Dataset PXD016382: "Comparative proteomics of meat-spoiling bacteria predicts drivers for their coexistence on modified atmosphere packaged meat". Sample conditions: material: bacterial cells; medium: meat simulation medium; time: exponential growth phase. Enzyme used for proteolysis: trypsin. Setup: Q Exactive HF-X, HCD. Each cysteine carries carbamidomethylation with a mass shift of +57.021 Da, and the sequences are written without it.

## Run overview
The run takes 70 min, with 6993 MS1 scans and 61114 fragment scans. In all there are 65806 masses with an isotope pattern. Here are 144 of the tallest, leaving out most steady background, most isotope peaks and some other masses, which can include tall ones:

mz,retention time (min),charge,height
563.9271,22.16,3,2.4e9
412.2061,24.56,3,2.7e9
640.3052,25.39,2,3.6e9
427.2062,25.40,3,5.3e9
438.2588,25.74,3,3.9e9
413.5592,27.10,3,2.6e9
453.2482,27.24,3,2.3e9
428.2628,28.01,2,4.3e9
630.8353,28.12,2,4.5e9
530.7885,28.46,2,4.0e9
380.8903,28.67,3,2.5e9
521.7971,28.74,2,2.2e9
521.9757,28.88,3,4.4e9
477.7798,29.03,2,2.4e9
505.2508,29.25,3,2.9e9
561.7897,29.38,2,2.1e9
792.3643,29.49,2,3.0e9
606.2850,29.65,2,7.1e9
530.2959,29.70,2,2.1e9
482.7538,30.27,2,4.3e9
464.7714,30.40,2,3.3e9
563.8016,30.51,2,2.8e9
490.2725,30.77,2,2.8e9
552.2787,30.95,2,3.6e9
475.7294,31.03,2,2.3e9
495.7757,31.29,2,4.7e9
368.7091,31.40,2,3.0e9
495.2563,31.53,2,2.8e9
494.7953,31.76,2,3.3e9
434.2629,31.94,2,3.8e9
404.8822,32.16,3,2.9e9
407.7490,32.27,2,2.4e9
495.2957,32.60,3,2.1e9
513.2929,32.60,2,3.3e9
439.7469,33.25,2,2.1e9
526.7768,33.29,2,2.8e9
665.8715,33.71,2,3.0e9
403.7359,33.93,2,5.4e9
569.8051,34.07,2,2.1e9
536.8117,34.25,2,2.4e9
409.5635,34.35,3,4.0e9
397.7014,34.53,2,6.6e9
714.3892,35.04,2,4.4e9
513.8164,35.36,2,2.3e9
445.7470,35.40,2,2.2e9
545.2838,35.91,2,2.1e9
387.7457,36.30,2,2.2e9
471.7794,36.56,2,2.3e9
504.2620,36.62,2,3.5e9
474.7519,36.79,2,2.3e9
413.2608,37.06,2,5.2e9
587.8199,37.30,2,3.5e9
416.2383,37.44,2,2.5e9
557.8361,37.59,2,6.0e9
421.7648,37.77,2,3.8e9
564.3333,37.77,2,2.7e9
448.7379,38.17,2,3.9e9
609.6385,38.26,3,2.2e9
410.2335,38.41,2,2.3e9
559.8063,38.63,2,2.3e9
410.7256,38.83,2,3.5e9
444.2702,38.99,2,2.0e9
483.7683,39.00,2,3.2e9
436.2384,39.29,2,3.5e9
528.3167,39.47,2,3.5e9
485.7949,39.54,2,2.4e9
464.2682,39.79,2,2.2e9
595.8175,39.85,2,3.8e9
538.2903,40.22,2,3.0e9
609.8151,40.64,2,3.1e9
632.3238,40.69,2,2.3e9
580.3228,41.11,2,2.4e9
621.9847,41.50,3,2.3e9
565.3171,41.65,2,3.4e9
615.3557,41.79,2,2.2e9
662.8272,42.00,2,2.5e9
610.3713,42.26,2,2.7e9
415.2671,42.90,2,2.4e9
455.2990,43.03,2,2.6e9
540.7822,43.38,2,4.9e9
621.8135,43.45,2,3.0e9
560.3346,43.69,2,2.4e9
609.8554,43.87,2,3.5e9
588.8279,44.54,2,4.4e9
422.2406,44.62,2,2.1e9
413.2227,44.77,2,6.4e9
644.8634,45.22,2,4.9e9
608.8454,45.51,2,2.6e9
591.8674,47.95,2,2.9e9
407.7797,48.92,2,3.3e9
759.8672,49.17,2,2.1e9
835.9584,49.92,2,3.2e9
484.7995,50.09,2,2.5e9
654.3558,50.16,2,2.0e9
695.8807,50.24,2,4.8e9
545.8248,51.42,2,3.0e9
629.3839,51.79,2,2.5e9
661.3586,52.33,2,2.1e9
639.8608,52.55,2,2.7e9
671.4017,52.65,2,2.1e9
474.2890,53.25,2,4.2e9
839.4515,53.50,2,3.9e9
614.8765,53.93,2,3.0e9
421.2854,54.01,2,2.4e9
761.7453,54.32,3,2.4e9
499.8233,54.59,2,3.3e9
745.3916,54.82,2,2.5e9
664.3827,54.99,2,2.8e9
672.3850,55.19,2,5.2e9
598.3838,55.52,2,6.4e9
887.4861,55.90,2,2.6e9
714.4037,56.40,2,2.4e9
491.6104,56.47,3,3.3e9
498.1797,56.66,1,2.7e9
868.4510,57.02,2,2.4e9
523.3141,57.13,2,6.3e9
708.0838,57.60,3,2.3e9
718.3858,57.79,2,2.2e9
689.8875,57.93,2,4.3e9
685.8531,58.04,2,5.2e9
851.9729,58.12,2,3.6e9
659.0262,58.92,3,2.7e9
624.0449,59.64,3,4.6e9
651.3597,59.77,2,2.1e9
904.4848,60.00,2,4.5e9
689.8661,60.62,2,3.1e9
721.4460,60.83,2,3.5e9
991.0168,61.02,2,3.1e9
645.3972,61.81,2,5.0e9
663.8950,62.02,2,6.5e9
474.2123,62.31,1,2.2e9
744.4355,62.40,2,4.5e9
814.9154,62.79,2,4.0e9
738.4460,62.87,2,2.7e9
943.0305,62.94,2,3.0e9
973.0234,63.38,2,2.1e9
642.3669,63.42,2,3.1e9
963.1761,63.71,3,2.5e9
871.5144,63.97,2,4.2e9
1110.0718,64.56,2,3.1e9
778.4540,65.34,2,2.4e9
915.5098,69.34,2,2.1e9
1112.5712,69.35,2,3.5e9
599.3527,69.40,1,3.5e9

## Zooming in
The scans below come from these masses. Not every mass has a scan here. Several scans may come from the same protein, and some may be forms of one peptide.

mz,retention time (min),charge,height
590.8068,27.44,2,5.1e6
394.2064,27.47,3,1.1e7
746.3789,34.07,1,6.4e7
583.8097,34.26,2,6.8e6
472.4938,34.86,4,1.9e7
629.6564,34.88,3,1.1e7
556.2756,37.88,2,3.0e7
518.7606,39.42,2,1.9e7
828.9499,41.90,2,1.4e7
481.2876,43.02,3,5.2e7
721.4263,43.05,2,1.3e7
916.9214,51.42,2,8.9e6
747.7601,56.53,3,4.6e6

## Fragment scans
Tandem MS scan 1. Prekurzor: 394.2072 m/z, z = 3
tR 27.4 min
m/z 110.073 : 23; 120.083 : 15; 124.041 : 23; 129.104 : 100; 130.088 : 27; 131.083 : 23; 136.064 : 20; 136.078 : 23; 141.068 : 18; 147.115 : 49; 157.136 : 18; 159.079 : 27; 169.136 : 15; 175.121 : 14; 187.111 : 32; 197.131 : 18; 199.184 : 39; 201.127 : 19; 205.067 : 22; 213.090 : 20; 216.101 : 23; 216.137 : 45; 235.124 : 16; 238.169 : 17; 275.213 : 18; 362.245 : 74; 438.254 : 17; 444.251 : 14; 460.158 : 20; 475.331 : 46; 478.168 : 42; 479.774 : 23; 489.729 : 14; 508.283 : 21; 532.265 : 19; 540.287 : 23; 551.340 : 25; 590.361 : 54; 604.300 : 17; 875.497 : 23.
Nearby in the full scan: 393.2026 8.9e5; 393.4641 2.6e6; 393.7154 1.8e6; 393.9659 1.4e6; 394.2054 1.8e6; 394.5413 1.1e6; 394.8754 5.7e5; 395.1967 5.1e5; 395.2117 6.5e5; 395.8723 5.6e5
First choice: TGM[Oxidation]GDIDISKK
Match confidence: confident
Protein: Alkaline shock response membrane anchor protein AmaP (CKN69_00110, A0A2R7ZWH2)
Peak annotations:
  129.104 y1-H2O
  130.088 y1-NH3
  131.083 a2
  141.068 b2-H2O
  147.115 y1
  159.079 b2
  238.169 y4++
  275.213 y2
  362.245 y3
  438.254 y8++
  444.251 int(DISK)
  460.158 b5-H2O
  475.331 y4
  478.168 b5
  508.283 y10-CH4SO++
  540.287 y10++
  590.361 y5
  875.497 y8

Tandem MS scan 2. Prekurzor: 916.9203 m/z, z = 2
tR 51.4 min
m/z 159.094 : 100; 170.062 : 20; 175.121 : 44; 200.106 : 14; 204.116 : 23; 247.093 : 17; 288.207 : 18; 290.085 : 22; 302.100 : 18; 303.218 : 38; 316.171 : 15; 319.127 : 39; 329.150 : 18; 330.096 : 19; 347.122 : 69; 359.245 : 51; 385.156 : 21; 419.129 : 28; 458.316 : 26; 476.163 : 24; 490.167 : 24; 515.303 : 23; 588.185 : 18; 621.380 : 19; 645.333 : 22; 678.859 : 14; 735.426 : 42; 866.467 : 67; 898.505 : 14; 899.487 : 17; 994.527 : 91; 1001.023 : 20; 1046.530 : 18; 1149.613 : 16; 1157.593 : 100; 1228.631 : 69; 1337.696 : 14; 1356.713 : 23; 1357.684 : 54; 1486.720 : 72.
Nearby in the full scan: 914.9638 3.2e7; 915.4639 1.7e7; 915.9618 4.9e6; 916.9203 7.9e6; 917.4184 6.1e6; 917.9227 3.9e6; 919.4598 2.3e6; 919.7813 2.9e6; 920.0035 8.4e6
First choice: WCEEAYQMNYVALR
Match confidence: confident
Protein: a variant or close relative of UDP-glucose 4-epimerase (galE, A0A5F0N5P3)
Peak annotations:
  159.094 imm W
  175.121 y1
  288.207 y2
  290.085 int(CE)
  319.127 a2
  347.122 b2
  359.245 y3
  419.129 int(CEE)
  458.316 y4
  476.163 b3
  490.167 int(CEEA)
  621.380 y5
  735.426 y6
  866.467 y7
  994.527 y8
  1157.593 y9
  1228.631 y10
  1357.684 y11
  1486.720 y12

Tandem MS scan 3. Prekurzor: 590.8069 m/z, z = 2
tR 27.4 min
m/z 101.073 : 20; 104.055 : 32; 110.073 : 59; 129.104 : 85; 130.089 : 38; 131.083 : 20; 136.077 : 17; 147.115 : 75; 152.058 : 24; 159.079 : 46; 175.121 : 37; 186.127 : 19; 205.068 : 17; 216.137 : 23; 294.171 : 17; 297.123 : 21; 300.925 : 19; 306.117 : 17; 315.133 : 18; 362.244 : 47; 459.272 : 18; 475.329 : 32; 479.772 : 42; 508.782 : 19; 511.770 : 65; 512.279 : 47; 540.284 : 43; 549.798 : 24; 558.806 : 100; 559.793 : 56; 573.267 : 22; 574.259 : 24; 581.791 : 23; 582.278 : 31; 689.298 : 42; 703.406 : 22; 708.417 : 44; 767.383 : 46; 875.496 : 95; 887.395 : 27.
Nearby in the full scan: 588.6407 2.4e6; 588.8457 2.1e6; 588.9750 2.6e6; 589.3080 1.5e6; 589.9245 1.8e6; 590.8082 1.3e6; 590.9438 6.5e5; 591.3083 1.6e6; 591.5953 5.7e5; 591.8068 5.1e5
The same neutral mass as scan 1, in a different charge state and at about the same time. The peaks in common include scan 1's b2, y1, y3, y4, y8 and y10++.
First choice: TGM[Oxidation]GDIDISKK
Match confidence: confident
Protein: Alkaline shock response membrane anchor protein AmaP (CKN69_00110, A0A2R7ZWH2)
Peak annotations:
  104.055 imm M
  129.104 y1-H2O
  130.089 y1-NH3
  131.083 a2
  147.115 y1
  159.079 b2
  306.117 b3
  362.244 y3
  475.329 y4
  479.772 y9-CH4SO++
  511.770 y9++
  540.284 y10++
  558.806 parent-CH4SO++
  875.496 y8

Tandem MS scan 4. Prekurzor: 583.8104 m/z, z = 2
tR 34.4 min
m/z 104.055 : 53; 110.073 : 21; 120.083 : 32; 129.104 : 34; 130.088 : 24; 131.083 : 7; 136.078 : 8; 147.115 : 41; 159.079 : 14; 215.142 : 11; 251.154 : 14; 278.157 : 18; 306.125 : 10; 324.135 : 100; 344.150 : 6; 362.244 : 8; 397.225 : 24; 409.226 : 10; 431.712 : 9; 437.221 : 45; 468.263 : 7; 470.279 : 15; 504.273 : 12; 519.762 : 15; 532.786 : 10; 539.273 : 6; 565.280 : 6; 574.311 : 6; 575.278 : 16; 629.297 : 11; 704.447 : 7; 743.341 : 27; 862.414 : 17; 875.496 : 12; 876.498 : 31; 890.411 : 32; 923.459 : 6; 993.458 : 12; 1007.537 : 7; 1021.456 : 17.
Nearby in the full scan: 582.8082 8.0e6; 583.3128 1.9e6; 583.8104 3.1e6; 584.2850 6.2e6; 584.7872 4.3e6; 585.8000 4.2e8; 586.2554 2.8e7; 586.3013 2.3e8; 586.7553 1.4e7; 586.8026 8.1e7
First choice: TGMGDIDISKK with an M+2 precursor
Match confidence: tentative
Protein: Alkaline shock response membrane anchor protein AmaP (CKN69_00110, A0A2R7ZWH2), if the peptide is right
Peak annotations:
  104.055 imm M
  130.088 y1-NH3
  131.083 a2
  147.115 y1
  159.079 b2
  362.244 y3
  875.496 y8
  876.498 y8 M+1

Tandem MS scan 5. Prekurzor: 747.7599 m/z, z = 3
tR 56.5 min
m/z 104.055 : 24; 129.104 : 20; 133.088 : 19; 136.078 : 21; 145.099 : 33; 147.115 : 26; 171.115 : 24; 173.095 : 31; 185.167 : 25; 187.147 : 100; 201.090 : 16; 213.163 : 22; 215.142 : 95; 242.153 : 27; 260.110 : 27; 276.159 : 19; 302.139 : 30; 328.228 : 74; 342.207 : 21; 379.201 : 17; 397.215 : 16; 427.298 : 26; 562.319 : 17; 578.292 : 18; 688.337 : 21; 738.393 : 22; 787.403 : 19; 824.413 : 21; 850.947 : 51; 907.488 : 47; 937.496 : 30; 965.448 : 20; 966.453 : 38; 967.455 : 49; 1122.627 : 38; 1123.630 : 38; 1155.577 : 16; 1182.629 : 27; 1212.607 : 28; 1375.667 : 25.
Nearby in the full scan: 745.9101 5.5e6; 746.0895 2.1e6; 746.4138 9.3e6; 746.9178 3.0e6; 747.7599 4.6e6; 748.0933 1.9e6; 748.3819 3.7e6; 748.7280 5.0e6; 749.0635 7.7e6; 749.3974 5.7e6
First choice: TILVLGGAGYIGSHGVDQLIEK with an M+1 precursor
Match confidence: fairly confident
Protein: UDP-glucose 4-epimerase (galE, A0A5F0N5P3)
Peak annotations:
  129.104 y1-H2O
  136.078 imm Y
  147.115 y1
  187.147 a2
  215.142 b2
  276.159 y2
  328.228 b3
  427.298 b4
  850.947 y17++
  907.488 y18++
  1182.629 y11

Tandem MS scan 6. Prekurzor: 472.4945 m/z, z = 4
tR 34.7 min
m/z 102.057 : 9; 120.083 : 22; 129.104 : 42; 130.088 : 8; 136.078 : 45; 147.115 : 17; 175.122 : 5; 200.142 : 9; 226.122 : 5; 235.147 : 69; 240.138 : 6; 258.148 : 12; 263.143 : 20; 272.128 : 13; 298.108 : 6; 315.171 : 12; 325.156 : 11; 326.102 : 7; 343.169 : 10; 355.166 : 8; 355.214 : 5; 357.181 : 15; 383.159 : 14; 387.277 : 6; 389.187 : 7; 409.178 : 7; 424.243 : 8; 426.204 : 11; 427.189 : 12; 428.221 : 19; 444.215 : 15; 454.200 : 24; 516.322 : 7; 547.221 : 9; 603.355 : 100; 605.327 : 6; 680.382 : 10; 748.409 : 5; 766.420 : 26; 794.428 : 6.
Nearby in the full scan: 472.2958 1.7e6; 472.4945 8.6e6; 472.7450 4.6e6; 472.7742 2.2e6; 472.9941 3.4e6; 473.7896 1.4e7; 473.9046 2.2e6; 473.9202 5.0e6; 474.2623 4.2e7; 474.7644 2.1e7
First choice: QSFSDLTDAKNPEVHAK
Match confidence: fairly confident
Protein: Alkaline shock response membrane anchor protein AmaP (CKN69_00110, A0A2R7ZWH2)
Peak annotations:
  102.057 imm E
  120.083 imm F
  129.104 y1-H2O
  130.088 y1-NH3
  147.115 y1
  200.142 y2-H2O
  355.214 y3
  547.221 b5-H2O
  605.327 y11++
  680.382 y6
  794.428 y7

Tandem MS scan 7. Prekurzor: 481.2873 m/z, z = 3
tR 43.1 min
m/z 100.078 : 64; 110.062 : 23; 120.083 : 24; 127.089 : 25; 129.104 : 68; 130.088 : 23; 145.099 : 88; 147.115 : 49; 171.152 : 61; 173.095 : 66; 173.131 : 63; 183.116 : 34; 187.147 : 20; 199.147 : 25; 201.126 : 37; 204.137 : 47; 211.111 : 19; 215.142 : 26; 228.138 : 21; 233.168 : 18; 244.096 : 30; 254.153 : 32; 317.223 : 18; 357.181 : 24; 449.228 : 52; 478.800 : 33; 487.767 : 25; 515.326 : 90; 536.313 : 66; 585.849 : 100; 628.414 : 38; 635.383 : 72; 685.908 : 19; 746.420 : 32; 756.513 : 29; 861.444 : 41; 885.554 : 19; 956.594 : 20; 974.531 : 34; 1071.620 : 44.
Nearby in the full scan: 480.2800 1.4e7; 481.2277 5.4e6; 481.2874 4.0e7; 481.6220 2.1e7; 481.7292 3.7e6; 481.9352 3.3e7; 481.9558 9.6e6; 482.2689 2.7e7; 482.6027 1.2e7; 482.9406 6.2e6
First choice: ATVVDAEKLPTLGK
Match confidence: confident
Protein: Alkaline shock response membrane anchor protein AmaP (CKN69_00110, A0A2R7ZWH2)
Peak annotations:
  129.104 y1-H2O
  130.088 y1-NH3
  145.099 a2
  147.115 y1
  171.152 int(VV-CO)
  173.095 b2
  187.147 int(TL-CO)
  199.147 int(VV)
  201.126 y4-NH3++
  204.137 y2
  215.142 int(TL)
  254.153 b3-H2O
  317.223 y3
  478.800 y9++
  515.326 y5
  536.313 y10++
  585.849 y11++
  628.414 y6
  635.383 y12++
  685.908 y13++
  756.513 y7
  885.554 y8
  956.594 y9
  1071.620 y10
Probable second peptide in the scan: LNEIIDDLNKEK (3+, m/z 481.94): b2 228.138, b3 357.181, y6 746.420, y7 861.444, y8 974.531

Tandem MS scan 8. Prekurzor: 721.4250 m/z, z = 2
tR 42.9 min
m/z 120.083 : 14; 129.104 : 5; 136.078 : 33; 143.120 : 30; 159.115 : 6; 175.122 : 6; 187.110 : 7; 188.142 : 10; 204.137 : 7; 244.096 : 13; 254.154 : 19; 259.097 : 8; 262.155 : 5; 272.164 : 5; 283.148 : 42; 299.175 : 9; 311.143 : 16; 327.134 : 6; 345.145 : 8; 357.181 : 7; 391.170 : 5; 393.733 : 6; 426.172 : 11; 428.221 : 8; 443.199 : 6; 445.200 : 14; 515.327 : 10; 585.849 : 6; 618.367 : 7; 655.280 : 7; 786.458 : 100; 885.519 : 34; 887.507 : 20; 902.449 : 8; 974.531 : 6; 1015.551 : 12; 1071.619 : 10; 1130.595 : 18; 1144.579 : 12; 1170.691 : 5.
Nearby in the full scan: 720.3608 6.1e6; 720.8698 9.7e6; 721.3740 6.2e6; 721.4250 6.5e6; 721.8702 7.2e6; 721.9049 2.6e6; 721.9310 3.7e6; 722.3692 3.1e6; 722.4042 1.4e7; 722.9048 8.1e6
Same neutral mass as scan 7, in a different charge state and at about the same time. Recurring here: scan 7's y2, y5, y10 and y11++.
First choice: ATVVDAEKLPTLGK
Match confidence: fairly confident
Protein: Alkaline shock response membrane anchor protein AmaP (CKN69_00110, A0A2R7ZWH2)
Peak annotations:
  129.104 y1-H2O
  187.110 y2-NH3
  204.137 y2
  254.154 b3-H2O
  272.164 b3
  515.327 y5
  585.849 y11++
  1071.619 y10
  1170.691 y11
Probable second peptide in the scan: YFDQTPAGSIVSR (2+, m/z 720.87): y1 175.122, y2 262.155, b2 311.143, b3 426.172, y6 618.367, b5 655.280, y8 786.458, y9 887.507, y11 1130.595

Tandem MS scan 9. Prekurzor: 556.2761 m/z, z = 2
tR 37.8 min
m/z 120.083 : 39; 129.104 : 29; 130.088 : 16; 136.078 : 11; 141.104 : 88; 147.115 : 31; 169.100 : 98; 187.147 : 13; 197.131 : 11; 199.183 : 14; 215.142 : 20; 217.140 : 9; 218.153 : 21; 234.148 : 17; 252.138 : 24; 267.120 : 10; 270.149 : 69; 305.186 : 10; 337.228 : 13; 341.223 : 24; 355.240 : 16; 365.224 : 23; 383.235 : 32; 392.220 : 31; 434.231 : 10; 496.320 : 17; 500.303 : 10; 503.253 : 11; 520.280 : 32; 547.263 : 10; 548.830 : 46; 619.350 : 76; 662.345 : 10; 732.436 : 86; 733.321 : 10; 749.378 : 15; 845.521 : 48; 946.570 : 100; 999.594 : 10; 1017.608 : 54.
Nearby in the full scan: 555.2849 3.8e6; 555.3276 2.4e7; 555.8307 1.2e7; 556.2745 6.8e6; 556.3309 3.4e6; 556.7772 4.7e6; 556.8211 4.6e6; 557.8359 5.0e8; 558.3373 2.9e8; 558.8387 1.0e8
First choice: QSFSDLTDAK
Match confidence: fairly confident
Protein: Alkaline shock response membrane anchor protein AmaP (CKN69_00110, A0A2R7ZWH2)
Peak annotations:
  120.083 imm F
  129.104 y1-H2O
  130.088 y1-NH3
  147.115 y1
  218.153 y2
  434.231 y4
  662.345 y6
  749.378 y7

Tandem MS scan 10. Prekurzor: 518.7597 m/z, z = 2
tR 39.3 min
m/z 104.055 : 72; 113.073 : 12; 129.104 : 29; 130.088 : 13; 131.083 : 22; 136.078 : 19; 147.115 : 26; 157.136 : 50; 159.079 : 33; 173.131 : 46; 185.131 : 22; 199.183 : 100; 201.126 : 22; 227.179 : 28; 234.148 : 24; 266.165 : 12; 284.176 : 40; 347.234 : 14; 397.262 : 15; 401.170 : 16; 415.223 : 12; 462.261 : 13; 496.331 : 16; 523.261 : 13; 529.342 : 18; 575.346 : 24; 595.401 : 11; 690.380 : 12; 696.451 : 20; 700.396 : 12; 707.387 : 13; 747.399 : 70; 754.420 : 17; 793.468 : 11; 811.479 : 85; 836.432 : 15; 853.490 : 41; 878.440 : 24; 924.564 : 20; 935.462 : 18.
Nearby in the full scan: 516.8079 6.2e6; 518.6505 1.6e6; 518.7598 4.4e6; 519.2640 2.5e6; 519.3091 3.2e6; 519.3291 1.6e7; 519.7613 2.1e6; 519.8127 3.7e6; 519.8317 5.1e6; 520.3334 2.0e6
First choice: TGMGDIDISK
Match confidence: confident
Protein: Alkaline shock response membrane anchor protein AmaP (CKN69_00110, A0A2R7ZWH2)
Peak annotations:
  104.055 imm M
  129.104 y1-H2O
  130.088 y1-NH3
  131.083 a2
  147.115 y1
  159.079 b2
  234.148 y2
  347.234 y3
  401.170 int(GDID)
  462.261 y4
  575.346 y5
  690.380 y6
  747.399 y7
  878.440 y8
  935.462 y9
Probable second peptide in the scan: LLDTVVIHK (2+, m/z 519.33): b2 227.179, y2 284.176, y3 397.262, y4 496.331, y5 595.401, y6 696.451, y7 811.479, y8 924.564

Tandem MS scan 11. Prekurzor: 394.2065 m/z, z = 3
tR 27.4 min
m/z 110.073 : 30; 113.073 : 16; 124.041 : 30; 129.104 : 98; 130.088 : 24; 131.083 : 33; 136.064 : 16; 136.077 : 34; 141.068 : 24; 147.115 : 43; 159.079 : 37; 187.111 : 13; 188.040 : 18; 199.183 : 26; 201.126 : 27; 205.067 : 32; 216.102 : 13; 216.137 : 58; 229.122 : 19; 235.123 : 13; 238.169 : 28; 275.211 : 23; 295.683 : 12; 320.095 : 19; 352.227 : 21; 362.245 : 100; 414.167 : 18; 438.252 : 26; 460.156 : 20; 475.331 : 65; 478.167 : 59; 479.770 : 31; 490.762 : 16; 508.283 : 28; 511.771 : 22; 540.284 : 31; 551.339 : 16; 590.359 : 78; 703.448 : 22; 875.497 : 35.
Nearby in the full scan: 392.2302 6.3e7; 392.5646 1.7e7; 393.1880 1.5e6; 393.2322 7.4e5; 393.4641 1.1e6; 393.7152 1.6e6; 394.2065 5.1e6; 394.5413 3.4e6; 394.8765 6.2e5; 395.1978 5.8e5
The same neutral mass as scan 3, at another charge and at about the same time. Shared peaks include that scan's b2, y1, y3, y4, y8, y9++ and y10++.
First choice: TGM[Oxidation]GDIDISKK
Match confidence: confident
Protein: Alkaline shock response membrane anchor protein AmaP (CKN69_00110, A0A2R7ZWH2)
Peak annotations:
  129.104 y1-H2O
  130.088 y1-NH3
  131.083 a2
  141.068 b2-H2O
  147.115 y1
  159.079 b2
  201.126 int(IS)
  205.067 int(GM[Oxidation])
  216.137 int(SK)
  229.122 int(DI)
  238.169 y4++
  275.211 y2
  295.683 y5++
  320.095 int(M[Oxidation]GD)
  352.227 y6++
  362.245 y3
  414.167 b5-CH4SO
  438.252 y8++
  460.156 b5-H2O
  475.331 y4
  478.167 b5
  479.770 y9-CH4SO++
  508.283 y10-CH4SO++
  511.771 y9++
  540.284 y10++
  590.359 y5
  703.448 y6
  875.497 y8

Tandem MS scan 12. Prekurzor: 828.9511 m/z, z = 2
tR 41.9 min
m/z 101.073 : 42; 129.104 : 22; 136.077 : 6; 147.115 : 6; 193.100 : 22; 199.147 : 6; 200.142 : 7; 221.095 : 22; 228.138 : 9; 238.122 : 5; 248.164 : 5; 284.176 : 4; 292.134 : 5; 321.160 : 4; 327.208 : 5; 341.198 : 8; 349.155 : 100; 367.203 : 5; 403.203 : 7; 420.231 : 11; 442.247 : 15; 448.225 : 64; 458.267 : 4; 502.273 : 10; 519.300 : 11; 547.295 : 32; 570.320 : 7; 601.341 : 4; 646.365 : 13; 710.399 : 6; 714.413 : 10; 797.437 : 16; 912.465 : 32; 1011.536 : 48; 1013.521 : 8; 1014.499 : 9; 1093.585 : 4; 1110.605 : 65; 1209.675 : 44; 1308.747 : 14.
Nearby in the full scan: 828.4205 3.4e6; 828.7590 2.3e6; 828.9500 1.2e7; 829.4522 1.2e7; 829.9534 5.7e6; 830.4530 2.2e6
First choice: GYQVVVVDNLQTGHK
Match confidence: confident
Protein: UDP-glucose 4-epimerase (galE, A0A5F0N5P3)
Peak annotations:
  101.073 imm Q
  129.104 y1-H2O
  136.077 imm Y
  147.115 y1
  193.100 a2
  199.147 int(VV)
  200.142 int(QV-CO)
  221.095 b2
  228.138 int(QV)
  284.176 y2
  292.134 int(YQ)
  321.160 a3
  327.208 int(QVV)
  341.198 y3
  349.155 b3
  420.231 a4
  442.247 y4
  448.225 b4
  519.300 a5
  547.295 b5
  646.365 b6
  710.399 y13-NH3++
  797.437 y7
  912.465 y8
  1011.536 y9
  1093.585 y10-NH3
  1110.605 y10
  1209.675 y11
  1308.747 y12

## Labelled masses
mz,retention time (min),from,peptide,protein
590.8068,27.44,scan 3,TGM[Oxidation]GDIDISKK,Alkaline shock response membrane anchor protein AmaP (A0A2R7ZWH2)
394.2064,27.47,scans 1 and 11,TGM[Oxidation]GDIDISKK,Alkaline shock response membrane anchor protein AmaP (A0A2R7ZWH2)
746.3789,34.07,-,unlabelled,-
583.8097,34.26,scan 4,TGMGDIDISKK with an M+2 precursor (uncertain),"Alkaline shock response membrane anchor protein AmaP (A0A2R7ZWH2), if the peptide is right"
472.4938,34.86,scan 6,QSFSDLTDAKNPEVHAK,Alkaline shock response membrane anchor protein AmaP (A0A2R7ZWH2)
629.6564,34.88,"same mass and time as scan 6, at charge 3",QSFSDLTDAKNPEVHAK,Alkaline shock response membrane anchor protein AmaP (A0A2R7ZWH2)
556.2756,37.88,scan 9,QSFSDLTDAK,Alkaline shock response membrane anchor protein AmaP (A0A2R7ZWH2)
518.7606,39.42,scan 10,TGMGDIDISK,Alkaline shock response membrane anchor protein AmaP (A0A2R7ZWH2)
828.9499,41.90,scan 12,GYQVVVVDNLQTGHK,galE
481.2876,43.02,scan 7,ATVVDAEKLPTLGK,Alkaline shock response membrane anchor protein AmaP (A0A2R7ZWH2)
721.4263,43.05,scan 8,ATVVDAEKLPTLGK,Alkaline shock response membrane anchor protein AmaP (A0A2R7ZWH2)
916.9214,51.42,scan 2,WCEEAYQMNYVALR,a variant or close relative of galE
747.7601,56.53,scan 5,TILVLGGAGYIGSHGVDQLIEK with an M+1 precursor,galE

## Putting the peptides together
- Scans 1, 3, 6, 7, 8, 9, 10 and 11: 5 peptides of Alkaline shock response membrane anchor protein AmaP (CKN69_00110, A0A2R7ZWH2). These scans cover residues 83-93, 101-117 and 131-144 of its 188 residues. Scan 4 may belong here too.
- Scans 2, 5 and 12: 3 peptides of UDP-glucose 4-epimerase (galE, A0A5F0N5P3) or of its close relatives.